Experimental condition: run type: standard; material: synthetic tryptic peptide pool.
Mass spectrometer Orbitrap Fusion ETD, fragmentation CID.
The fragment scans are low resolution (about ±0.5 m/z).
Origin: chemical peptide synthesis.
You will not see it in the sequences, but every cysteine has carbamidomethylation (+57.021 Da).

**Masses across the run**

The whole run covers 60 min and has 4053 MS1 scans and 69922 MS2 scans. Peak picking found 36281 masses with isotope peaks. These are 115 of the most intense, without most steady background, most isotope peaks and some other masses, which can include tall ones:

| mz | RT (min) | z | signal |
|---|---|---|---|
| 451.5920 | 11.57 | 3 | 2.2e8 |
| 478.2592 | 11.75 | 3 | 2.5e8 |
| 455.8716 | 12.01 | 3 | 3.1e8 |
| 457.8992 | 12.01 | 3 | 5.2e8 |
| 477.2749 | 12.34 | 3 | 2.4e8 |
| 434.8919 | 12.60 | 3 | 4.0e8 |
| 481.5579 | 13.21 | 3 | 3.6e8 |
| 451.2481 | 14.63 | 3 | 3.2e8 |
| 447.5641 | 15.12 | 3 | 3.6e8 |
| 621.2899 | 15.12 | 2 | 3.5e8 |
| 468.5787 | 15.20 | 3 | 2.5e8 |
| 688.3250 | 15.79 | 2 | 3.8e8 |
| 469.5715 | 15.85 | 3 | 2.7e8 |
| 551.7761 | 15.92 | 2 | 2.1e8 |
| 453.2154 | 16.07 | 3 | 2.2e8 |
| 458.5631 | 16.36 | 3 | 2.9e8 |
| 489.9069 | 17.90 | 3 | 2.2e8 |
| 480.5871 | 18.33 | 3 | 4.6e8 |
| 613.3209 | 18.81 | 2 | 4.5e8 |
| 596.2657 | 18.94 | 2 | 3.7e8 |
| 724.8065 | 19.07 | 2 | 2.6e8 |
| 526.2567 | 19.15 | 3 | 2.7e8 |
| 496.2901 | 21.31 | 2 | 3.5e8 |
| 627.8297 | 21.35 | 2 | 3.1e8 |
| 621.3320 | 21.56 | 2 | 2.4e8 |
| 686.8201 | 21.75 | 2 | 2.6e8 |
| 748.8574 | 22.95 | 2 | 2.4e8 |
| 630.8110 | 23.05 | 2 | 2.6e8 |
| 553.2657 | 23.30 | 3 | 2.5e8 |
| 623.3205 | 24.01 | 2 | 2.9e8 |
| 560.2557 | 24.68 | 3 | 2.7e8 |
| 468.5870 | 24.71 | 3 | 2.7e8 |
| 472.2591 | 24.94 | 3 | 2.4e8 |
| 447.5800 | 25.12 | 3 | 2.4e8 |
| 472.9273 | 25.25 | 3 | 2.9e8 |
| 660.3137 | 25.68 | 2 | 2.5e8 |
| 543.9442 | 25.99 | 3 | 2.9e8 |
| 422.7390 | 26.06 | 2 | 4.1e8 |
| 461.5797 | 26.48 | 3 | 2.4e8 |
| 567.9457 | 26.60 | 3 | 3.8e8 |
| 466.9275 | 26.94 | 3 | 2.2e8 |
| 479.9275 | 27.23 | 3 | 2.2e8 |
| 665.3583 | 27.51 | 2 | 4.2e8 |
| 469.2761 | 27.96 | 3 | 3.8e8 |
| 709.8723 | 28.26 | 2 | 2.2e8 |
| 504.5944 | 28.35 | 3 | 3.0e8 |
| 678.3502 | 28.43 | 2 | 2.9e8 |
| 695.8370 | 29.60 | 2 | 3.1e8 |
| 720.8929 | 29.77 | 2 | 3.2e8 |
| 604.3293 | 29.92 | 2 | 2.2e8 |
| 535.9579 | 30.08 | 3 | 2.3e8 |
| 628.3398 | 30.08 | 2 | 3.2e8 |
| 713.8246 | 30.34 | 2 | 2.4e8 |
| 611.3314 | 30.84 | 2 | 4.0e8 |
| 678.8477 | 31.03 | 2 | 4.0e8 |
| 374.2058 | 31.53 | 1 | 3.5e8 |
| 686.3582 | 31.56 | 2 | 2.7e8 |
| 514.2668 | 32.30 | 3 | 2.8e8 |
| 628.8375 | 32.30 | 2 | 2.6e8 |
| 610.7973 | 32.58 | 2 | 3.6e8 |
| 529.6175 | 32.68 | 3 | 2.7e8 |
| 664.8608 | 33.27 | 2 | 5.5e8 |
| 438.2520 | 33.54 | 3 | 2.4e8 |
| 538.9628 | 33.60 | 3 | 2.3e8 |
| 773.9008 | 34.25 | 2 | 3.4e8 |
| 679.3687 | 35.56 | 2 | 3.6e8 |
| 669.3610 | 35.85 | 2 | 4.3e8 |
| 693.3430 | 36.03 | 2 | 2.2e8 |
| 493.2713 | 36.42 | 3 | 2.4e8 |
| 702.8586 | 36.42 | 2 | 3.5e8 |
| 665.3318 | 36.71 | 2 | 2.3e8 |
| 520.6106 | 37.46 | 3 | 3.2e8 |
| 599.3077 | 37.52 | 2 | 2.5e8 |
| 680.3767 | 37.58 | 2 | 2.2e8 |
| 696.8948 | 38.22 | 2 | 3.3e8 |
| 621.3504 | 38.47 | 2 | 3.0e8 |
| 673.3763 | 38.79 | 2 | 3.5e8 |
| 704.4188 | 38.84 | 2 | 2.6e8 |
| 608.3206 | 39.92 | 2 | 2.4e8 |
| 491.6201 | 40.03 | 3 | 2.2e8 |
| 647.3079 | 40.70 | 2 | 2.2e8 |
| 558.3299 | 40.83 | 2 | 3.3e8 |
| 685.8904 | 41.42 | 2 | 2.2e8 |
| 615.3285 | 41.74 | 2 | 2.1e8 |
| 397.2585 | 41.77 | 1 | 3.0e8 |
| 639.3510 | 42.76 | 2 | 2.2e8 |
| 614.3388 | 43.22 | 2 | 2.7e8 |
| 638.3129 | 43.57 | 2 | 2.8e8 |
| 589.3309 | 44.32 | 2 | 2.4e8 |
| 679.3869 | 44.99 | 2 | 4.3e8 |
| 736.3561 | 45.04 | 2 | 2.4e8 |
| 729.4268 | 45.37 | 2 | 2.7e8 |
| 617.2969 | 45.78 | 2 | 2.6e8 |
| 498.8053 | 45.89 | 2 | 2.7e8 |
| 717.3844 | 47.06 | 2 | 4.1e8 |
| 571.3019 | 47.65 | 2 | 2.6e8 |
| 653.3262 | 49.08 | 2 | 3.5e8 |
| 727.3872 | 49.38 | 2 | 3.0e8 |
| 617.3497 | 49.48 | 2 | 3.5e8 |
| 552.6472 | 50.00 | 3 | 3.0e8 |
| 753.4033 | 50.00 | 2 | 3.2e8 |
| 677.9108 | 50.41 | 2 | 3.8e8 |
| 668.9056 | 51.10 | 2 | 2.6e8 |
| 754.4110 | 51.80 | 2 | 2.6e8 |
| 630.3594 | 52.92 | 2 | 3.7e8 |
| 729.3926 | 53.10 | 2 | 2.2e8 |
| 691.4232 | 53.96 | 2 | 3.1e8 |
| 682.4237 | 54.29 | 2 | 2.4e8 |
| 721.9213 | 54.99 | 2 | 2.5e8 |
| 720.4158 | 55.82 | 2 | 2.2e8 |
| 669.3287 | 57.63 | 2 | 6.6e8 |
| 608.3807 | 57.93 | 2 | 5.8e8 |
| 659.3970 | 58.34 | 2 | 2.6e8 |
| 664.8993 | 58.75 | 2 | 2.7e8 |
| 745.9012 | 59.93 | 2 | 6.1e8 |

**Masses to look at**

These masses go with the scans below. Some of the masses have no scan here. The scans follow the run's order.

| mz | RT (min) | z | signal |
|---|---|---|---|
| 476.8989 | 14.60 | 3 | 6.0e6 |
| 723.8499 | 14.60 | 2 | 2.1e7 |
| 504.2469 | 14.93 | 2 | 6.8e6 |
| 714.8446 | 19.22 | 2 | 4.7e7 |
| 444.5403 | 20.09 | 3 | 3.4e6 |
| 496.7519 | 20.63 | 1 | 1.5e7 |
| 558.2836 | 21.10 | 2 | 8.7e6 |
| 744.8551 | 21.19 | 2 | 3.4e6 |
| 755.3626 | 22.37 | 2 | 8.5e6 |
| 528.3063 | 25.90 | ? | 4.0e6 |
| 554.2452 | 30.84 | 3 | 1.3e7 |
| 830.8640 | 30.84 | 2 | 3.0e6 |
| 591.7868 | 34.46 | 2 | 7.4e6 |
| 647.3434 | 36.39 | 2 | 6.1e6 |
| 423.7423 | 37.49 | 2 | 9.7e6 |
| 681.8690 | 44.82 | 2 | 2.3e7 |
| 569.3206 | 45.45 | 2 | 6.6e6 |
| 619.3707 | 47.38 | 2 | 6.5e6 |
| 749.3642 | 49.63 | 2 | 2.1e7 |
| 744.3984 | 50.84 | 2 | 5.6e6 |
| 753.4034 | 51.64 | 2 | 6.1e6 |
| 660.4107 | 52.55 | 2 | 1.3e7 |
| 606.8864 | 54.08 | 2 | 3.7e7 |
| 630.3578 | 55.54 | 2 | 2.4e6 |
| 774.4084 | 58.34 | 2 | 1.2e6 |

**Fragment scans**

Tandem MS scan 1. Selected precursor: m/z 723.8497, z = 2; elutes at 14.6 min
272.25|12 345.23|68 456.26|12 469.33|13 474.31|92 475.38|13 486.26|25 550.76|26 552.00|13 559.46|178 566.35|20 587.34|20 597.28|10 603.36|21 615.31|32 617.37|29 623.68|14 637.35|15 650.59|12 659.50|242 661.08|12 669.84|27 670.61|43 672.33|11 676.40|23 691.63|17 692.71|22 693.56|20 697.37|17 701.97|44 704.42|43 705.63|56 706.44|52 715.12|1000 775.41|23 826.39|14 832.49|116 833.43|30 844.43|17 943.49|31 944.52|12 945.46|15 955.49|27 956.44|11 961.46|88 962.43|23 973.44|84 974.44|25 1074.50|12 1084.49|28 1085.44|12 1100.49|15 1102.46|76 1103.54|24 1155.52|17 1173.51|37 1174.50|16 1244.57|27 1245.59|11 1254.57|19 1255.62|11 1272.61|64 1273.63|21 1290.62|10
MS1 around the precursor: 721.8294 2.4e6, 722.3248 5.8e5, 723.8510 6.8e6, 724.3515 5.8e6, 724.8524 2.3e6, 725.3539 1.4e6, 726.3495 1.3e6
Fragment assignments: [(345.23, "y3 +AVR"), (474.31, "y4 +E"), (603.36, "y5 +E"), (704.42, "y6 +T"), (775.41, "y7 +A"), (832.49, "y8 +G"), (961.46, "y9 +E"), (559.46, "y10^2 +R"), (659.50, "y12^2 +AE"), (486.26, "b4"), (615.31, "b5 +E"), (672.33, "b6 +G"), (844.43, "b8 +AT"), (973.44, "b9 +E"), (1102.46, "b10 +E"), (1173.51, "b11 +A"), (1272.61, "b12 +V"), (943.49, "y9-H2O"), (955.49, "b9-H2O"), (1084.49, "b10-H2O"), (1244.57, "a12"), (715.12, "p-H2O^2"), (475.38, "y4+i"), (833.43, "y8+i"), (962.43, "y9+i"), (974.44, "b9+i"), (1103.54, "b10+i"), (1174.50, "b11+i"), (1273.63, "b12+i")]
Best hit: EAEREGATEEAVR
Confidence: 99%
Runners-up: none found

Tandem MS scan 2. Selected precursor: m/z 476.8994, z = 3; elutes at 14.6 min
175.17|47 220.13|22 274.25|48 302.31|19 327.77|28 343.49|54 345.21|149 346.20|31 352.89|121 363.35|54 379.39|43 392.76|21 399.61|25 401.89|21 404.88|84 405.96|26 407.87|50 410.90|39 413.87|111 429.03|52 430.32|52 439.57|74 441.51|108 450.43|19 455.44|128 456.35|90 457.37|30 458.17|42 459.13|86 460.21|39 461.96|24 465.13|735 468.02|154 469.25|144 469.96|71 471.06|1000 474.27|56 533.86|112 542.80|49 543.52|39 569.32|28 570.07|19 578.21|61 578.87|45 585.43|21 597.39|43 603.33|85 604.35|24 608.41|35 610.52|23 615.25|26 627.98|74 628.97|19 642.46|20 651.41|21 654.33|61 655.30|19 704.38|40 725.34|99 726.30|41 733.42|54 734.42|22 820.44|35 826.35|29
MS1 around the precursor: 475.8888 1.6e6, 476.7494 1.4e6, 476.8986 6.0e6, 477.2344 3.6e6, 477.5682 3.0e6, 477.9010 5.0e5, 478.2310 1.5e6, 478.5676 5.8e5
Fragment assignments: [(175.17, "y1 +R"), (274.25, "y2 +V"), (345.21, "y3 +A"), (474.27, "y4 +E"), (603.33, "y5 +E"), (704.38, "y6 +T"), (352.89, "y6^2"), (597.39, "b5"), (654.33, "b6 +G"), (327.77, "b6^2"), (725.34, "b7 +A"), (826.35, "b8 +T"), (413.87, "b8^2"), (542.80, "b10^2 +EE"), (578.21, "b11^2 +A"), (533.86, "b10-H2O^2"), (471.06, "p-H2O^3"), (604.35, "y5+i"), (655.30, "b6+i"), (726.30, "b7+i")]
Best hit: EAE(-h2o)REGATEEAVR
Confidence: 35%
Runners-up: EAERE(-h2o)GATEEAVR, 30%; E(-h2o)AEREGATEEAVR, 20%
The doubt is over which residue is modified.

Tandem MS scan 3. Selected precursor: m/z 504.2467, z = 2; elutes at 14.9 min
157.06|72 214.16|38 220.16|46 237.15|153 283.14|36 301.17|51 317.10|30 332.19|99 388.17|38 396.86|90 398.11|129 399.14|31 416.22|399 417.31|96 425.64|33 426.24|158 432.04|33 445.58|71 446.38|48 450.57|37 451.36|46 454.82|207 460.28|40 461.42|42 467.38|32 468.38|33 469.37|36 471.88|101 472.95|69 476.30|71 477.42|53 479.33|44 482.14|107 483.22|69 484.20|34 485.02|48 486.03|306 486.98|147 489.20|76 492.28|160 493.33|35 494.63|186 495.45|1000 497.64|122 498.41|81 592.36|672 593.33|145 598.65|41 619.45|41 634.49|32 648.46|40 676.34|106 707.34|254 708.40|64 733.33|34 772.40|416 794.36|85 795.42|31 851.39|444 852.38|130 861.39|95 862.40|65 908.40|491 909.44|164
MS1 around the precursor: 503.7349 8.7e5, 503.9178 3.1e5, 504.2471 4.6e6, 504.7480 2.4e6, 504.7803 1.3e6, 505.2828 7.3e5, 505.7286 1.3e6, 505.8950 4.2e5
Fragment assignments: [(332.19, "y3 +GQK"), (592.36, "y5 +PY"), (707.34, "y6 +D"), (794.36, "y7 +S"), (851.39, "y8 +G"), (426.24, "y8^2"), (908.40, "y9 +G"), (454.82, "y9^2"), (157.06, "b2 +VG"), (214.16, "b3 +G"), (301.17, "b4 +S"), (416.22, "b5 +D"), (676.34, "b7 +PY"), (733.33, "b8 +G"), (861.39, "b9 +Q"), (283.14, "b4-H2O"), (388.17, "a5"), (398.11, "b5-H2O or y7^2"), (495.45, "p-H2O^2"), (417.31, "b5+i"), (593.33, "y5+i"), (708.40, "y6+i"), (795.42, "y7+i"), (852.38, "y8+i"), (862.40, "b9+i"), (909.44, "y9+i")]
Best hit: VGGSDPYGQK
Confidence: 99%
Runners-up: none found

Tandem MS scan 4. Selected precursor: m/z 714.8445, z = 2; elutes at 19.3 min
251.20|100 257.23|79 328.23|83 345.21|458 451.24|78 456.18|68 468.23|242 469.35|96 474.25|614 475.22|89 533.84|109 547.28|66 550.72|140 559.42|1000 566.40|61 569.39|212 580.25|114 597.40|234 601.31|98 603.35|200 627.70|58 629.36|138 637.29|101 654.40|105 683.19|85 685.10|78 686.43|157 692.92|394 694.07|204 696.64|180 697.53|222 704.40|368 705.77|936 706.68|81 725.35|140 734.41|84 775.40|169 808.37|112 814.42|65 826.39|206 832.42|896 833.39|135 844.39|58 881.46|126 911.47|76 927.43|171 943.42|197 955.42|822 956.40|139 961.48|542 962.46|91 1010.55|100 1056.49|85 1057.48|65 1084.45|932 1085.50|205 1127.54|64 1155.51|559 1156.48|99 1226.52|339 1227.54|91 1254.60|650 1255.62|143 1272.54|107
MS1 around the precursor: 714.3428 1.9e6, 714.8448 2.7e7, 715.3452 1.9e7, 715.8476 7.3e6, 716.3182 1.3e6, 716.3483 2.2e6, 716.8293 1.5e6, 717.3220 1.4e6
Fragment assignments: [(345.21, "y3 +AVR"), (474.25, "y4 +E"), (603.35, "y5 +E"), (704.40, "y6 +T"), (775.40, "y7 +A"), (832.42, "y8 +G"), (961.48, "y9 +E"), (559.42, "y10^2 +R"), (468.23, "b4"), (597.40, "b5 +E"), (654.40, "b6 +G"), (725.35, "b7 +A"), (826.39, "b8 +T"), (955.42, "b9 +E"), (1084.45, "b10 +E"), (1155.51, "b11 +A"), (1254.60, "b12 +V"), (627.70, "b12^2"), (257.23, "y2-NH3"), (328.23, "y3-NH3"), (456.18, "y4-H2O"), (814.42, "y8-H2O"), (943.42, "y9-H2O"), (451.24, "b4-NH3"), (580.25, "b5-NH3"), (637.29, "b6-NH3"), (808.37, "b8-H2O"), (927.43, "a9"), (1056.49, "a10"), (1127.54, "a11"), (705.77, "p-H2O^2"), (469.35, "b4+i"), (475.22, "y4+i"), (833.39, "y8+i"), (956.40, "b9+i"), (962.46, "y9+i"), (1085.50, "b10+i"), (1156.48, "b11+i"), (1255.62, "b12+i")]
Best hit: EAE(-h2o)REGATEEAVR
Confidence: 45%
Runners-up: E(-h2o)AEREGATEEAVR, 45%
The doubt is over which residue is modified.

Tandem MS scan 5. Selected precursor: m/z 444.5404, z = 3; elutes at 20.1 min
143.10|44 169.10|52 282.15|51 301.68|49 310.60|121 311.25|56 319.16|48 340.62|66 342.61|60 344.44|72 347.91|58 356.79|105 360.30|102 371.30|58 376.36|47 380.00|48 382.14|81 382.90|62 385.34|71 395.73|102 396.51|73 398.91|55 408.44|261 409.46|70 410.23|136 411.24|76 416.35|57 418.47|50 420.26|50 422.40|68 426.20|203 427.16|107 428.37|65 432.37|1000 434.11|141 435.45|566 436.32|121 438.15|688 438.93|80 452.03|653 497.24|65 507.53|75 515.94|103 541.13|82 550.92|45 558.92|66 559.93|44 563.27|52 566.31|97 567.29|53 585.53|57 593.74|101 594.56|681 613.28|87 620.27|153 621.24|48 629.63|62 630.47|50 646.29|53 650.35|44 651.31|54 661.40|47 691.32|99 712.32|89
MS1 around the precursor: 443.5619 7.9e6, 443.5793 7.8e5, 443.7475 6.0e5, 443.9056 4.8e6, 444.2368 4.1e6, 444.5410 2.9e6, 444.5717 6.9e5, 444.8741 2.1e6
Fragment assignments: [(319.16, "y3 +SGR"), (434.11, "y4 +D"), (563.27, "y5 +E"), (620.27, "y6 +G"), (310.60, "y6^2"), (360.30, "y7^2 +V"), (395.73, "y8^2 +A"), (613.28, "b5"), (712.32, "b6 +V"), (356.79, "b6^2"), (621.24, "y6+i")]
Best hit: EHQFAVGEDSGR
Confidence: 99%
Runners-up: none found

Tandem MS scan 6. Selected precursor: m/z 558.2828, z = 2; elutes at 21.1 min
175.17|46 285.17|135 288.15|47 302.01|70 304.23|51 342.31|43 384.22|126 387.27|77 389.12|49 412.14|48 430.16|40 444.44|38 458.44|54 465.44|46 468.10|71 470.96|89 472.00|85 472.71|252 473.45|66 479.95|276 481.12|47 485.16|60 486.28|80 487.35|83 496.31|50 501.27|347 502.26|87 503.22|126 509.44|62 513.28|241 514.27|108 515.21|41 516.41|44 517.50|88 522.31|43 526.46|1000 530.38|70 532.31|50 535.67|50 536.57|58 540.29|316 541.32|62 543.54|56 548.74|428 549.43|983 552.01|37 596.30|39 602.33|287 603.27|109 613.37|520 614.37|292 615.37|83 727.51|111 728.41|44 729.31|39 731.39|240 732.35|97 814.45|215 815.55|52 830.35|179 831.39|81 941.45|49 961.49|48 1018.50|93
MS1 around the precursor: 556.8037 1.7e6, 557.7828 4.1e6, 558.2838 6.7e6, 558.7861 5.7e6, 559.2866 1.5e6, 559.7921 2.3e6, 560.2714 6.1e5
Fragment assignments: [(175.17, "y1 +R"), (288.15, "y2 +I"), (387.27, "y3 +V"), (516.41, "y4 +E"), (613.37, "y5 +P"), (727.51, "y6 +N"), (814.45, "y7 +S"), (961.49, "y8 +M(ox)"), (1018.50, "y9 +G"), (302.01, "b3 +PGM(ox)"), (389.12, "b4 +S"), (503.22, "b5 +N"), (729.31, "b7 +PE"), (941.45, "b9 +VI"), (596.30, "y5-NH3"), (485.16, "b5-H2O"), (549.43, "p-H2O^2"), (728.41, "y6+i"), (815.55, "y7+i")]
Best hit: PGM(ox)SNPEVIR
Confidence: 99%
Runners-up: none found

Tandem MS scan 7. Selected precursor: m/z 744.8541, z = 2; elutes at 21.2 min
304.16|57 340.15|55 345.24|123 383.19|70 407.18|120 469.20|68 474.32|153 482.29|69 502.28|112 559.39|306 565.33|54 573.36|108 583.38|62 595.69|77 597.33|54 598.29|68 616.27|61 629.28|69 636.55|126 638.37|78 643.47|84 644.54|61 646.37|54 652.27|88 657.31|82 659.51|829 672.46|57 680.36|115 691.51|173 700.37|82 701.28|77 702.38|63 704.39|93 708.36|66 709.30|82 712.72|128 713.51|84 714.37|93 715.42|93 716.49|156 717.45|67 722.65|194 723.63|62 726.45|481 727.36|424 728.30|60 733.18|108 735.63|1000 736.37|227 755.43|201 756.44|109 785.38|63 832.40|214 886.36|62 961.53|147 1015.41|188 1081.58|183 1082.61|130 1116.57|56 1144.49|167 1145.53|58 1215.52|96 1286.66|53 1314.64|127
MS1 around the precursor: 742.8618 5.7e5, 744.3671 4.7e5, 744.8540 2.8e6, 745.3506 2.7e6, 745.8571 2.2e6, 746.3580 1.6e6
Fragment assignments: [(345.24, "y3 +AVR"), (474.32, "y4 +E"), (704.39, "y6 +TE"), (832.40, "y8 +GA"), (961.53, "y9 +E"), (559.39, "y10^2 +R"), (659.51, "y12^2 +AE"), (657.31, "b5"), (714.37, "b6 +G"), (785.38, "b7 +A"), (886.36, "b8 +T"), (1015.41, "b9 +E"), (1144.49, "b10 +E"), (1215.52, "b11 +A"), (1314.64, "b12 +V"), (629.28, "a5"), (1116.57, "a10"), (1286.66, "a12"), (735.63, "p-H2O^2"), (1145.53, "b10+i")]
Best hit: (ac)-EAEREGATEEAVR
Confidence: 45%
Runners-up: none found

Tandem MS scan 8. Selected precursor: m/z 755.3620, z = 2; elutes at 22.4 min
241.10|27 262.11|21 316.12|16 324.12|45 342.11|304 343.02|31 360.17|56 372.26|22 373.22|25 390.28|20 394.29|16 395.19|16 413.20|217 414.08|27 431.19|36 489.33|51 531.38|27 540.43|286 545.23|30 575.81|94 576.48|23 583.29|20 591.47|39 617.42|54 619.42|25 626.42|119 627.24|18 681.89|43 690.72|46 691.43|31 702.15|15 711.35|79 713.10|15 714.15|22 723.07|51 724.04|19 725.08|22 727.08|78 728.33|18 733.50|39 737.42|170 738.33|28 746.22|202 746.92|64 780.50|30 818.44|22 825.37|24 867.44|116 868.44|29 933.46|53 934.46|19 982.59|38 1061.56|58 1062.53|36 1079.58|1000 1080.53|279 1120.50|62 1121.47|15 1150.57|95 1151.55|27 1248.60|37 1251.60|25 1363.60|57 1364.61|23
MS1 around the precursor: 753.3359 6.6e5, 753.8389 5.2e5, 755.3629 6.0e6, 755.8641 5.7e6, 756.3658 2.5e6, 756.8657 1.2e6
Fragment assignments: [(262.11, "y2 +DK"), (390.28, "y3 +Q"), (489.33, "y4 +V"), (617.42, "y5 +K"), (780.50, "y6 +Y"), (867.44, "y7 +S"), (982.59, "y8 +D"), (1079.58, "y9 +P"), (540.43, "y9^2"), (1150.57, "y10 +A"), (575.81, "y10^2"), (1251.60, "y11 +T"), (626.42, "y11^2"), (360.17, "b3 +(ac)-SET"), (431.19, "b4 +A"), (1120.50, "b10"), (1248.60, "b11 +Q"), (1363.60, "b12 +D"), (372.26, "y3-H2O"), (373.22, "y3-NH3"), (1061.56, "y9-H2O"), (241.10, "b2-H2O"), (342.11, "b3-H2O"), (413.20, "b4-H2O"), (746.22, "p-H2O^2"), (414.08, "b4-H2O+i"), (868.44, "y7+i"), (1080.53, "y9+i"), (1121.47, "b10+i"), (1151.55, "y10+i"), (1364.61, "b12+i")]
Best hit: (ac)-SETAPDSYKVQDK
Confidence: 85%
Runners-up: none found

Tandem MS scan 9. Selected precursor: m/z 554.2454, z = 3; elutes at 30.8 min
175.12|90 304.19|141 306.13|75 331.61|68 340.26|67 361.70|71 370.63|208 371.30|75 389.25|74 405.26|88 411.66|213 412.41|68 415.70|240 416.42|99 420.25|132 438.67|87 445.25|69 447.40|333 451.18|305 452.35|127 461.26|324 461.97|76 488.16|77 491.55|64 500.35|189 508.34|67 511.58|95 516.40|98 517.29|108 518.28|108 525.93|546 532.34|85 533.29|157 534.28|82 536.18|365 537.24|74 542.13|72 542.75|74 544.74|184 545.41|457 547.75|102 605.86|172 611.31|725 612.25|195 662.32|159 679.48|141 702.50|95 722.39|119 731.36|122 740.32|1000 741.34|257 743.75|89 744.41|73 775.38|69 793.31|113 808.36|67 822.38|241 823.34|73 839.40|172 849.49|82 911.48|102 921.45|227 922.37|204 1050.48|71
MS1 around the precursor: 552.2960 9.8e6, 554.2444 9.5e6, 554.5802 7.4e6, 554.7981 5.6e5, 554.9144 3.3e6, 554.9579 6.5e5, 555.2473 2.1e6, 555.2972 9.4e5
Fragment assignments: [(175.12, "y1 +R"), (304.19, "y2 +E"), (451.18, "y3 +F"), (611.31, "y4 +C"), (306.13, "y4^2"), (740.32, "y5 +E"), (370.63, "y5^2"), (839.40, "y6 +V"), (420.25, "y6^2"), (500.35, "y7^2 +C"), (702.50, "y10^2 +FQE"), (405.26, "b3 +KEF"), (533.29, "b4 +Q"), (662.32, "b5 +E"), (331.61, "b5^2"), (822.38, "b6 +C"), (921.45, "b7 +V"), (461.26, "b7^2"), (1050.48, "b8 +E"), (525.93, "b8^2"), (605.86, "b9^2 +C"), (679.48, "b10^2 +F"), (743.75, "b11^2 +E"), (722.39, "y5-H2O"), (452.35, "y3+i"), (612.25, "y4+i"), (741.34, "y5+i"), (823.34, "b6+i")]
Best hit: KEFQECVECFER
Confidence: 99%
Runners-up: none found

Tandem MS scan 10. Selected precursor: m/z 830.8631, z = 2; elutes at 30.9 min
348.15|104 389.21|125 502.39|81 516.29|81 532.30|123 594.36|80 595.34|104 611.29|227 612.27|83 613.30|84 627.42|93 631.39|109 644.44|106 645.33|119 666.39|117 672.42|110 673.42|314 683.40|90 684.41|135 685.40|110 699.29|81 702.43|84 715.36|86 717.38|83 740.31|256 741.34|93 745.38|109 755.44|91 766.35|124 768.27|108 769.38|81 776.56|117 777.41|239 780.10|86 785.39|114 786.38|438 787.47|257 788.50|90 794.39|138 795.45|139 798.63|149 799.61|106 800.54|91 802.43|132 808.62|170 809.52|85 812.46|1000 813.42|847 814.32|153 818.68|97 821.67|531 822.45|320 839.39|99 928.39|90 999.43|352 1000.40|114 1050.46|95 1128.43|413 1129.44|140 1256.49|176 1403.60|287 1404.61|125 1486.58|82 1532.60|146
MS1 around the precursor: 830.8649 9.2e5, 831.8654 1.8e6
The same neutral mass as scan 9, in a different charge state and at about the same time. Shared peaks include that scan's b8, y4, y5, y6 and y10^2.
Fragment assignments: [(611.29, "y4"), (740.31, "y5 +E"), (839.39, "y6 +V"), (999.43, "y7 +C"), (1128.43, "y8 +E"), (1256.49, "y9 +Q"), (1403.60, "y10 +F"), (702.43, "y10^2"), (1532.60, "y11 +E"), (1050.46, "b8"), (1486.58, "b11 +CFE"), (516.29, "b4-NH3"), (645.33, "b5-NH3"), (794.39, "a6"), (821.67, "p-H2O^2"), (612.27, "y4+i"), (741.34, "y5+i"), (1000.40, "y7+i"), (1129.44, "y8+i"), (1404.61, "y10+i")]
Best hit: KEFQECVECFER
Confidence: 99%
Runners-up: none found

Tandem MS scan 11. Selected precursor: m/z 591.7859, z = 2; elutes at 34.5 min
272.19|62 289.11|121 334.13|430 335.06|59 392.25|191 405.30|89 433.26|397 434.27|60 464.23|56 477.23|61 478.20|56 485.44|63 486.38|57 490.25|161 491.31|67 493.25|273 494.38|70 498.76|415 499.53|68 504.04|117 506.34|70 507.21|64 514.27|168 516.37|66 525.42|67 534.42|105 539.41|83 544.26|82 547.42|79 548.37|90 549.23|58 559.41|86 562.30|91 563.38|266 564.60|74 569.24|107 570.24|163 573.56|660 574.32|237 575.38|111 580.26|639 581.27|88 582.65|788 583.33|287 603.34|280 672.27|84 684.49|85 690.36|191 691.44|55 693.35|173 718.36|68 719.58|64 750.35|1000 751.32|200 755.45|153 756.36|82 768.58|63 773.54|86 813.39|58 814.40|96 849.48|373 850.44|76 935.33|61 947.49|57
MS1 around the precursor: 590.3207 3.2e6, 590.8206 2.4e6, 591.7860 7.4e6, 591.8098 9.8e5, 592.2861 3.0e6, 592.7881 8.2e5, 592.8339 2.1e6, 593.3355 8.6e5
Fragment assignments: [(392.25, "y3 +CGR"), (493.25, "y4 +T"), (580.26, "y5 +S"), (693.35, "y6 +L"), (750.35, "y7 +G"), (849.48, "y8 +V"), (498.76, "y9^2 +F"), (534.42, "y10^2 +A"), (334.13, "b3 +DAF"), (433.26, "b4 +V"), (490.25, "b5 +G"), (603.34, "b6 +L"), (690.36, "b7 +S"), (562.30, "y5-H2O"), (672.27, "b7-H2O"), (405.30, "a4"), (582.65, "p-H2O^2"), (434.27, "b4+i"), (491.31, "b5+i"), (494.38, "y4+i"), (581.27, "y5+i"), (691.44, "b7+i"), (751.32, "y7+i"), (850.44, "y8+i")]
Best hit: DAFVGLSTCGR
Confidence: 99%
Runners-up: none found

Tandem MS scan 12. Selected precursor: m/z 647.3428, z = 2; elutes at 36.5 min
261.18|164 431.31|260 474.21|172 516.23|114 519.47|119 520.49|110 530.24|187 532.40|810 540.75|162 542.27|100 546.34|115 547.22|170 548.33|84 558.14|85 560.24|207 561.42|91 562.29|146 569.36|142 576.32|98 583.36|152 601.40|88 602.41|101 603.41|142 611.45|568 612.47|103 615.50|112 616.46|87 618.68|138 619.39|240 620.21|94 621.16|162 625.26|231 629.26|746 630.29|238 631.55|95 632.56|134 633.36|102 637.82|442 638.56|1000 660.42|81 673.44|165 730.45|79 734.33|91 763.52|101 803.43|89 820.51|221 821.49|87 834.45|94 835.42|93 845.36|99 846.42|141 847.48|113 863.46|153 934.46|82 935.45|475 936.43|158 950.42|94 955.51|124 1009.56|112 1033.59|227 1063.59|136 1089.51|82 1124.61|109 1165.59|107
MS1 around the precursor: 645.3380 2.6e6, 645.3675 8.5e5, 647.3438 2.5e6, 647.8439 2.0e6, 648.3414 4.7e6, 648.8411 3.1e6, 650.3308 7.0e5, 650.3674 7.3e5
Fragment assignments: [(261.18, "y2 +NK"), (431.31, "y4 +AV"), (560.24, "y5 +E"), (673.44, "y6 +L"), (820.51, "y7 +F"), (935.45, "y8 +D"), (1063.59, "y9 +K"), (532.40, "y9^2"), (474.21, "b4"), (734.33, "b6 +FL"), (863.46, "b7 +E"), (934.46, "b8 +A"), (1033.59, "b9 +V"), (803.43, "y7-NH3"), (845.36, "b7-H2O"), (846.42, "b7-NH3"), (638.56, "p-H2O^2"), (561.42, "y5+i"), (821.49, "y7+i"), (936.43, "y8+i")]
Best hit: TEKDFLEAVNK
Confidence: 99%
Runners-up: none found

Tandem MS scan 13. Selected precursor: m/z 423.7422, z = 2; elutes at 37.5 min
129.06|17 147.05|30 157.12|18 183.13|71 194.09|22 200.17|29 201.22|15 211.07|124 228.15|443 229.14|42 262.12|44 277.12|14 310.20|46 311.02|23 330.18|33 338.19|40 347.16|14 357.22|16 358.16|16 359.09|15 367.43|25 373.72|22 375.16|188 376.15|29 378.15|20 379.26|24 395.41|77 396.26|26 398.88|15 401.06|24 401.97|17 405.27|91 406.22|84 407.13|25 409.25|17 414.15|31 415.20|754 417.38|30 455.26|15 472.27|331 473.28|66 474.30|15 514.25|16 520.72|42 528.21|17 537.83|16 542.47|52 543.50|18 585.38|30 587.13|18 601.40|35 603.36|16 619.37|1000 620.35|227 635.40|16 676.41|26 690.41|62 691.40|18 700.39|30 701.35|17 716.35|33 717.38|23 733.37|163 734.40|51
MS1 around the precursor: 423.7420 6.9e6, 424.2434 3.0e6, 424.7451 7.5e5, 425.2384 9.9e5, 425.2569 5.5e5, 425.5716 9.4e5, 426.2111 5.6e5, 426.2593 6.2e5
Fragment assignments: [(147.05, "y1 +K"), (262.12, "y2 +D"), (472.27, "y4 +PL"), (619.37, "y5 +F"), (310.20, "y5^2"), (733.37, "y6 +N"), (228.15, "b2 +LN"), (585.38, "b5 +FPL"), (700.39, "b6 +D"), (601.40, "y5-H2O"), (716.35, "y6-NH3"), (211.07, "b2-NH3"), (200.17, "a2"), (375.16, "b3 or y3"), (415.20, "p-H2O^2"), (473.28, "y4+i"), (620.35, "y5+i"), (701.35, "b6+i"), (734.40, "y6+i")]
Best hit: LNFPLDK
Confidence: 99%
Runners-up: none found

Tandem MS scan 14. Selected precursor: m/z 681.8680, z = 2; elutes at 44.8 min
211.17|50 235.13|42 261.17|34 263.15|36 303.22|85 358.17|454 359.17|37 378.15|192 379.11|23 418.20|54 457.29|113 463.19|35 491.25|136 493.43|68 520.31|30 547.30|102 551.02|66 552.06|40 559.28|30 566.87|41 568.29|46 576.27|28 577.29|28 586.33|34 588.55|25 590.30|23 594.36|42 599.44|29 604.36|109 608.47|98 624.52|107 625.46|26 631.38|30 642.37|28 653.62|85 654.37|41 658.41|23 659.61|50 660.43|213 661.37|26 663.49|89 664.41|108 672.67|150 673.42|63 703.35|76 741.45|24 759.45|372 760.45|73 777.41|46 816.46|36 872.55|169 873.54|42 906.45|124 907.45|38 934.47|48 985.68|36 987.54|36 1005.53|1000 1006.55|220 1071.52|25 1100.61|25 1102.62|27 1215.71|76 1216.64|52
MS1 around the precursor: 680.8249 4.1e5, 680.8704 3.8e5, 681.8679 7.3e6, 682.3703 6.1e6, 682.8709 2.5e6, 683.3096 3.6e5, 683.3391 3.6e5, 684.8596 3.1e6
Fragment assignments: [(261.17, "y2 +LE"), (358.17, "y3 +P"), (457.29, "y4 +V"), (586.33, "y5 +E"), (1071.52, "y10"), (520.31, "b4"), (577.29, "b5 +G"), (664.41, "b6 +S"), (777.41, "b7 +L"), (906.45, "b8 +E"), (1005.53, "b9 +V"), (1102.62, "b10 +P"), (1215.71, "b11 +L"), (608.47, "b11^2"), (568.29, "y5-H2O"), (559.28, "b5-H2O"), (759.45, "b7-H2O"), (987.54, "b9-H2O"), (672.67, "p-H2O^2"), (359.17, "y3+i"), (907.45, "b8+i"), (1006.55, "b9+i"), (1216.64, "b11+i")]
Best hit: YKIDGSLEVPLE
Confidence: 99%
Runners-up: none found

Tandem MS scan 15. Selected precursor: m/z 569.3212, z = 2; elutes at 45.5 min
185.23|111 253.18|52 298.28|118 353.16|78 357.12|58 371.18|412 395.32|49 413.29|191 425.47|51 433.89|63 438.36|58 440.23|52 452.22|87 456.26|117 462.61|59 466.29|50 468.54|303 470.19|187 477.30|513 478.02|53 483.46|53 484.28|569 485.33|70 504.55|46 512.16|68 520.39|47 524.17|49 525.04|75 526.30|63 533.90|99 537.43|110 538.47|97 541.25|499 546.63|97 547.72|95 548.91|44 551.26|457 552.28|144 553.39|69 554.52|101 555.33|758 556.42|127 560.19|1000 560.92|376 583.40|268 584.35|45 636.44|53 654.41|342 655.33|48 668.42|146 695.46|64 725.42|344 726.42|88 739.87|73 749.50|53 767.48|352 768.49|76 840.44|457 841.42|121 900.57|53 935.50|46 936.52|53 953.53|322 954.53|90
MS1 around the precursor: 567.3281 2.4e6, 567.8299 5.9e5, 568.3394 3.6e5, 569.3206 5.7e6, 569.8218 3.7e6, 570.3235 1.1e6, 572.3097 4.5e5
Fragment assignments: [(371.18, "y3 +NTH"), (484.28, "y4 +L"), (555.33, "y5 +A"), (668.42, "y6 +L"), (725.42, "y7 +G"), (840.44, "y8 +D"), (953.53, "y9 +L"), (477.30, "y9^2"), (533.90, "y10^2 +L"), (185.23, "b2 +AL"), (298.28, "b3 +L"), (413.29, "b4 +D"), (470.19, "b5 +G"), (583.40, "b6 +L"), (654.41, "b7 +A"), (767.48, "b8 +L"), (353.16, "y3-H2O"), (466.29, "y4-H2O"), (935.50, "y9-H2O"), (936.52, "y9-NH3"), (395.32, "b4-H2O"), (452.22, "b5-H2O"), (636.44, "b7-H2O"), (749.50, "b8-H2O"), (560.19, "p-H2O^2"), (485.33, "y4+i"), (556.42, "y5+i"), (584.35, "b6+i"), (655.33, "b7+i"), (726.42, "y7+i"), (768.49, "b8+i"), (841.42, "y8+i"), (954.53, "y9+i")]
Best hit: ALLDGLALNTH
Confidence: 99%
Runners-up: none found

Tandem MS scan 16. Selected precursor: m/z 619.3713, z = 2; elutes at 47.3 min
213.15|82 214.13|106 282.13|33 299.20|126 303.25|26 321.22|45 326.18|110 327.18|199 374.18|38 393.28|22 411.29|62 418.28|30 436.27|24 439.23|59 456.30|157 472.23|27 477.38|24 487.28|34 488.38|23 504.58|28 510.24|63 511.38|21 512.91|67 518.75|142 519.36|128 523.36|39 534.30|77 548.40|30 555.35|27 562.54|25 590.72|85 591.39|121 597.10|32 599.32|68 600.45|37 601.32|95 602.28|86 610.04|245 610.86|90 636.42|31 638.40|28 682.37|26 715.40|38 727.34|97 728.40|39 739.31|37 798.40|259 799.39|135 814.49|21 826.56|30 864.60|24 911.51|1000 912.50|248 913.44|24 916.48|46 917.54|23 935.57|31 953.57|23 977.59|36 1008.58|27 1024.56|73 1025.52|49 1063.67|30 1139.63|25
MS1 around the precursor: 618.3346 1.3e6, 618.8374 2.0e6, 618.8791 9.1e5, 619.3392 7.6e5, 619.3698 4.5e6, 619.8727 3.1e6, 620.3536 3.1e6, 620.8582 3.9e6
Fragment assignments: [(374.18, "y3 +LLE"), (602.28, "y5 +NN"), (715.40, "y6 +L"), (814.49, "y7 +V"), (911.51, "y8 +P"), (1024.56, "y9 +L"), (214.13, "b2 +NV"), (327.18, "b3 +L"), (523.36, "b5 +PV"), (636.42, "b6 +L"), (864.60, "b8 +NN"), (977.59, "b9 +L"), (299.20, "a3"), (912.50, "y8+i"), (1025.52, "y9+i")]
Best hit: NVLPVLNNLLE
Confidence: 90%
Runners-up: none found

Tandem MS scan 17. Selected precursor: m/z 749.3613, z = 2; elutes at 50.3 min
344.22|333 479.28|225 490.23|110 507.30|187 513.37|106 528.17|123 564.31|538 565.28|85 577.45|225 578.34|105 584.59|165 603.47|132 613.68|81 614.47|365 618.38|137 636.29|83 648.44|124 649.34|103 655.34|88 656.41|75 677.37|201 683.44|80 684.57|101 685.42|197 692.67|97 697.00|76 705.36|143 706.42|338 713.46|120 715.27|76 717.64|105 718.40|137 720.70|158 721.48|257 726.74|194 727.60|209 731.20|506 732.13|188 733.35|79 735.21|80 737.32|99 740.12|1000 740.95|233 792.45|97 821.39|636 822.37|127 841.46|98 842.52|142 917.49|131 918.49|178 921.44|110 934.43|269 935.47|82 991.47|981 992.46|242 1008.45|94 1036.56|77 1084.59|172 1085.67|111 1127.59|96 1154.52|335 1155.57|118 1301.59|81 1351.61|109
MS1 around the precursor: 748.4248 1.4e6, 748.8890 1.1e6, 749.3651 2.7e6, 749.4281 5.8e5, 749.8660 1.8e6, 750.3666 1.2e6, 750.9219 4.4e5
Fragment assignments: [(490.23, "y4"), (577.45, "y5 +S"), (706.42, "y6 +E"), (821.39, "y7 +D"), (934.43, "y8 +L"), (991.47, "y9 +G"), (1154.52, "y10 +Y"), (1301.59, "y11 +F"), (344.22, "b3 +(+26)-LGF"), (507.30, "b4 +Y"), (564.31, "b5 +G"), (677.37, "b6 +L"), (792.45, "b7 +D"), (921.44, "b8 +E"), (1008.45, "b9 +S"), (1351.61, "b12 +DLD"), (479.28, "a4"), (740.12, "p-H2O^2"), (565.28, "b5+i"), (578.34, "y5+i"), (822.37, "y7+i"), (935.47, "y8+i"), (992.46, "y9+i"), (1155.57, "y10+i")]
Best hit: (+26)-LGFYGLDESDLDK
Confidence: 85%
Runners-up: none found

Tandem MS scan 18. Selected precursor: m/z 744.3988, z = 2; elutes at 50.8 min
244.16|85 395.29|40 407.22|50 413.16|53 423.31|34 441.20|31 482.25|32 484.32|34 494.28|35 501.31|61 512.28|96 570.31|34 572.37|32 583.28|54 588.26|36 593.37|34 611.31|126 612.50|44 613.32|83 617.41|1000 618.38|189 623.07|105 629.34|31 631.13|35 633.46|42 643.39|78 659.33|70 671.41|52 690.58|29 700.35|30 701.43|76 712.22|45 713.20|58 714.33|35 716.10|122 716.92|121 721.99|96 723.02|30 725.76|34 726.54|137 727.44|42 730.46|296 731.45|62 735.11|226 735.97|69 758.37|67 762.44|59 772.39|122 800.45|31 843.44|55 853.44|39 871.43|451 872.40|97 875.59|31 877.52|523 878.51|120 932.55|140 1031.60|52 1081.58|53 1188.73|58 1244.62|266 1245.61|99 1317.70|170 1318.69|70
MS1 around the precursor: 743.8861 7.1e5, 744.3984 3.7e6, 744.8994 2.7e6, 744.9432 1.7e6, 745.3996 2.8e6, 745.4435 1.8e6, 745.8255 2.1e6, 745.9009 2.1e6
Fragment assignments: [(244.16, "y2 +PK"), (407.22, "y3 +Y"), (617.41, "y5 +PL"), (730.46, "y6 +I"), (877.52, "y7 +F"), (1188.73, "y10 +D(-h2o)DV"), (1317.70, "y11 +E"), (659.33, "y11^2"), (512.28, "b5"), (611.31, "b6 +V"), (758.37, "b7 +F"), (871.43, "b8 +I"), (1081.58, "b10 +PL"), (1244.62, "b11 +Y"), (494.28, "b5-H2O"), (593.37, "b6-H2O"), (853.44, "b8-H2O"), (484.32, "a5"), (583.28, "a6"), (843.44, "a8"), (612.50, "b6+i"), (618.38, "y5+i"), (731.45, "y6+i"), (872.40, "b8+i"), (878.51, "y7+i"), (1245.61, "b11+i"), (1318.69, "y11+i")]
Best hit: AVED(-h2o)DVFIPLYPK
Confidence: 45%
Runners-up: AVEDD(-h2o)VFIPLYPK, 45%
The doubt is over which residue is modified.

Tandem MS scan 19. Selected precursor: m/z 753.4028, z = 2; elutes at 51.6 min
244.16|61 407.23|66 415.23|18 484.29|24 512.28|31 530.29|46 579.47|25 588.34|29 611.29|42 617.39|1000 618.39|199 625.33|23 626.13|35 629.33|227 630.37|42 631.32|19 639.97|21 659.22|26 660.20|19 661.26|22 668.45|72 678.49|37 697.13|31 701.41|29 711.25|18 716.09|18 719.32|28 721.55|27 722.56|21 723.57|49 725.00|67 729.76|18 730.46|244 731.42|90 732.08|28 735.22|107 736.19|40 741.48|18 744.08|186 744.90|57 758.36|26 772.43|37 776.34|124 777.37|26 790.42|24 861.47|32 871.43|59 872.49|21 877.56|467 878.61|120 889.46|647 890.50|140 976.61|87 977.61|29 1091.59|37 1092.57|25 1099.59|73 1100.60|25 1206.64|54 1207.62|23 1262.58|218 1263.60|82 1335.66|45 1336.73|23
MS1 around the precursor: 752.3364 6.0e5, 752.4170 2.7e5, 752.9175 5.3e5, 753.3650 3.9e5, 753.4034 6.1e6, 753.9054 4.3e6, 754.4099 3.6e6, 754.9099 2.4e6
Fragment assignments: [(244.16, "y2 +PK"), (407.23, "y3 +Y"), (617.39, "y5 +PL"), (730.46, "y6 +I"), (877.56, "y7 +F"), (976.61, "y8 +V"), (1091.59, "y9 +D"), (1206.64, "y10 +D"), (1335.66, "y11 +E"), (668.45, "y11^2"), (415.23, "b4"), (530.29, "b5 +D"), (629.33, "b6 +V"), (776.34, "b7 +F"), (889.46, "b8 +I"), (1099.59, "b10 +PL"), (1262.58, "b11 +Y"), (512.28, "b5-H2O"), (611.29, "b6-H2O"), (758.36, "b7-H2O"), (871.43, "b8-H2O"), (861.47, "a8"), (744.08, "p-H2O^2"), (618.39, "y5+i"), (630.37, "b6+i"), (731.42, "y6+i"), (777.37, "b7+i"), (872.49, "b8-H2O+i"), (878.61, "y7+i"), (890.50, "b8+i"), (977.61, "y8+i"), (1092.57, "y9+i"), (1100.60, "b10+i"), (1207.62, "y10+i"), (1263.60, "b11+i"), (1336.73, "y11+i")]
Best hit: AVEDDVFIPLYPK
Confidence: 99%
Runners-up: none found

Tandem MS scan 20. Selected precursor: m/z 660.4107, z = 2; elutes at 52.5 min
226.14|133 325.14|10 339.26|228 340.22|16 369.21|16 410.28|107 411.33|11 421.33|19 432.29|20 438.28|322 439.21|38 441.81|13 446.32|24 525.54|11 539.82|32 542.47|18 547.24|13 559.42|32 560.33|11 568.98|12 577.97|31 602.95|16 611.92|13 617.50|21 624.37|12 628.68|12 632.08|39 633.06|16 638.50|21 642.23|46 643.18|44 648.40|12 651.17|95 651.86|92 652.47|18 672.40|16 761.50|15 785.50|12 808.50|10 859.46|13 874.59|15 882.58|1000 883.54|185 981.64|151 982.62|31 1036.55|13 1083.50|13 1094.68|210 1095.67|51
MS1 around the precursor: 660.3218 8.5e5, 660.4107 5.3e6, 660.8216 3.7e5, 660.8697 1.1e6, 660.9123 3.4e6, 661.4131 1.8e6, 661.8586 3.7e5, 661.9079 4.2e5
Fragment assignments: [(446.32, "y4"), (559.42, "y5 +I"), (882.58, "y8 +PIL"), (981.64, "y9 +V"), (1094.68, "y10 +L"), (226.14, "b2 +PQ"), (339.26, "b3 +L"), (438.28, "b4 +V"), (648.40, "b6 +PI"), (761.50, "b7 +L"), (874.59, "b8 +I"), (410.28, "a4"), (651.17, "p-H2O^2"), (439.21, "b4+i"), (560.33, "y5+i"), (883.54, "y8+i"), (982.62, "y9+i"), (1095.67, "y10+i")]
Best hit: PQLVPILIEAAR
Confidence: 99%
Runners-up: none found

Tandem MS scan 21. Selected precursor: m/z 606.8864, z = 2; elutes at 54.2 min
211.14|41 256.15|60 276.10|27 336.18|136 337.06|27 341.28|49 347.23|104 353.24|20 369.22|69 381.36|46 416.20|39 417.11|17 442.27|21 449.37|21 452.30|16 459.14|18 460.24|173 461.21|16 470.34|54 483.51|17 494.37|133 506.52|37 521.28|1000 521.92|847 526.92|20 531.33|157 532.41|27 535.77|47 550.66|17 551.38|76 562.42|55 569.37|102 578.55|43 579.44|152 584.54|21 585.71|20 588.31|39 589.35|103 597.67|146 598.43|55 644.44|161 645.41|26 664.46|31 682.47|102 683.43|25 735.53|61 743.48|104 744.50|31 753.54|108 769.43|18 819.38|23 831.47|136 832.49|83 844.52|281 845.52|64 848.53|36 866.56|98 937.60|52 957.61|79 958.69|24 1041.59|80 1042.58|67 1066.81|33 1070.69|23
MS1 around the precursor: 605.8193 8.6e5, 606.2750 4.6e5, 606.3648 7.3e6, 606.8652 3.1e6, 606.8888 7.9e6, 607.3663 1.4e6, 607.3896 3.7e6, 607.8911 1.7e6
Fragment assignments: [(276.10, "y2 +EK"), (347.23, "y3 +A"), (460.24, "y4 +L"), (531.33, "y5 +A"), (644.44, "y6 +L"), (743.48, "y7 +V"), (844.52, "y8 +T"), (957.61, "y9 +I"), (1070.69, "y10 +L"), (256.15, "b3 +AAL"), (369.22, "b4 +I"), (470.34, "b5 +T"), (569.37, "b6 +V"), (682.47, "b7 +L"), (753.54, "b8 +A"), (866.56, "b9 +L"), (937.60, "b10 +A"), (1066.81, "b11 +E"), (452.30, "b5-H2O"), (551.38, "b6-H2O"), (664.46, "b7-H2O"), (735.53, "b8-H2O"), (848.53, "b9-H2O"), (341.28, "a4"), (597.67, "p-H2O^2"), (461.21, "y4+i"), (532.41, "y5+i"), (645.41, "y6+i"), (683.43, "b7+i"), (744.50, "y7+i"), (845.52, "y8+i"), (958.69, "y9+i")]
Best hit: AALITVLALAEK
Confidence: 99%
Runners-up: none found

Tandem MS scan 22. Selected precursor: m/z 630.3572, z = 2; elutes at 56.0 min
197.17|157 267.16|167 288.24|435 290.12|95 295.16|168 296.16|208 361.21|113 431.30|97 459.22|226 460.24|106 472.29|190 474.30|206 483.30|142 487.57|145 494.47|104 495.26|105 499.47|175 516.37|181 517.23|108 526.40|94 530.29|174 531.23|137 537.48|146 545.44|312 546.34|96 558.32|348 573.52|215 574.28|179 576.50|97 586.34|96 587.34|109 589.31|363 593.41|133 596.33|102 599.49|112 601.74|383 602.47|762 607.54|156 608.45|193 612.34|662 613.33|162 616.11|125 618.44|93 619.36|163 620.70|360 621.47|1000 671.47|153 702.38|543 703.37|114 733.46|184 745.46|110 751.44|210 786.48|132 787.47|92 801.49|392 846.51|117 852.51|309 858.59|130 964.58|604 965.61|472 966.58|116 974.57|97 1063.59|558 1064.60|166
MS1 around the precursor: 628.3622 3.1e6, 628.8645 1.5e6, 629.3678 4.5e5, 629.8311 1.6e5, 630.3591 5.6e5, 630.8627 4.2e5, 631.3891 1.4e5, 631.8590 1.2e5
Fragment assignments: [(290.12, "y2 +DR"), (361.21, "y3 +A"), (474.30, "y4 +L"), (589.31, "y5 +D"), (295.16, "y5^2"), (702.38, "y6 +L"), (801.49, "y7 +V"), (964.58, "y8 +Y"), (1063.59, "y9 +V"), (197.17, "b2 +PV"), (296.16, "b3 +V"), (459.22, "b4 +Y"), (558.32, "b5 +V"), (671.47, "b6 +L"), (786.48, "b7 +D"), (431.30, "a4"), (621.47, "p-H2O^2"), (703.37, "y6+i"), (965.61, "y8+i"), (1064.60, "y9+i")]
Best hit: PVVYVLDLADR
Confidence: 99%
Runners-up: none found

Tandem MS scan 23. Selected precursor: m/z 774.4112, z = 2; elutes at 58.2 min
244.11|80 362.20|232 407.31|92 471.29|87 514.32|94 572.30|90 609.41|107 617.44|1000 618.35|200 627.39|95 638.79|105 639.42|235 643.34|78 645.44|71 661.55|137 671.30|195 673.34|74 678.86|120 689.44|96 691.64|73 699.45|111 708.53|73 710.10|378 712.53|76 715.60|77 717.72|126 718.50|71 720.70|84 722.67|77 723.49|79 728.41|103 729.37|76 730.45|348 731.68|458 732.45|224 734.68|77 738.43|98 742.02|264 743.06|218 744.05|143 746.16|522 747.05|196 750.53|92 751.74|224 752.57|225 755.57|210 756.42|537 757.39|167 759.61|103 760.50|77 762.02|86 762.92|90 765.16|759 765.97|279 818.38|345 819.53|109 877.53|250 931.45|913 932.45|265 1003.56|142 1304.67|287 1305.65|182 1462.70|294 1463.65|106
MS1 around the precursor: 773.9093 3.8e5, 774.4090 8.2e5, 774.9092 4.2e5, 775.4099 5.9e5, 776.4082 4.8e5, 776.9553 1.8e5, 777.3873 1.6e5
Against scan 19, this peptide measures about 42.02 Da heavier. The peaks in common include scan 19's y2, y3, y5, y6 and y7. Moved by the same mass: that scan's b5 to 572.30, b6 to 671.30, b7 to 818.38, b8 to 931.45, b11 to 1304.67.
Fragment assignments: [(244.11, "y2 +PK"), (407.31, "y3 +Y"), (617.44, "y5 +PL"), (730.45, "y6 +I"), (877.53, "y7 +F"), (572.30, "b5"), (671.30, "b6 +V"), (818.38, "b7 +F"), (931.45, "b8 +I"), (1304.67, "b11 +PLY"), (712.53, "y6-H2O"), (643.34, "a6"), (765.16, "p-H2O^2"), (618.35, "y5+i"), (819.53, "b7+i"), (932.45, "b8+i"), (1305.65, "b11+i")]
Best hit: (ac)-AVEDDVFIPLYPK
Confidence: 80%
Runners-up: none found

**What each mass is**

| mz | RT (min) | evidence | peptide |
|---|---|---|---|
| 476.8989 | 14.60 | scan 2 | EAE(-h2o)REGATEEAVR (site uncertain) |
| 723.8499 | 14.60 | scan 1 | EAEREGATEEAVR |
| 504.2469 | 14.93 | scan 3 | VGGSDPYGQK |
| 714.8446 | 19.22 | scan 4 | EAE(-h2o)REGATEEAVR (site uncertain) |
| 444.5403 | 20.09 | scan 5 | EHQFAVGEDSGR |
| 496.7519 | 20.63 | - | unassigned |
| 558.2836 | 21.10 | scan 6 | PGM(ox)SNPEVIR |
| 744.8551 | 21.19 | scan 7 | (ac)-EAEREGATEEAVR (only a guess) |
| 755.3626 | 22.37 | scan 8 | (ac)-SETAPDSYKVQDK |
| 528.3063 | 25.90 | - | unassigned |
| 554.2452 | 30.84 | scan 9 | KEFQECVECFER |
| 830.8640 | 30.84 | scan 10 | KEFQECVECFER |
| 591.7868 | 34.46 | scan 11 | DAFVGLSTCGR |
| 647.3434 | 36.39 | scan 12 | TEKDFLEAVNK |
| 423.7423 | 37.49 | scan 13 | LNFPLDK |
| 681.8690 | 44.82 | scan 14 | YKIDGSLEVPLE |
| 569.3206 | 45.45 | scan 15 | ALLDGLALNTH |
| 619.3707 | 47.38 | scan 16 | NVLPVLNNLLE |
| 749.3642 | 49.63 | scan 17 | (+26)-LGFYGLDESDLDK |
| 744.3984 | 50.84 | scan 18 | AVED(-h2o)DVFIPLYPK (site uncertain) |
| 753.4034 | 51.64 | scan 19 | AVEDDVFIPLYPK |
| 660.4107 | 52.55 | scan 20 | PQLVPILIEAAR |
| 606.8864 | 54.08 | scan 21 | AALITVLALAEK |
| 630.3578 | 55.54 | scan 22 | PVVYVLDLADR |
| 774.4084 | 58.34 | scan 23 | (ac)-AVEDDVFIPLYPK (uncertain) |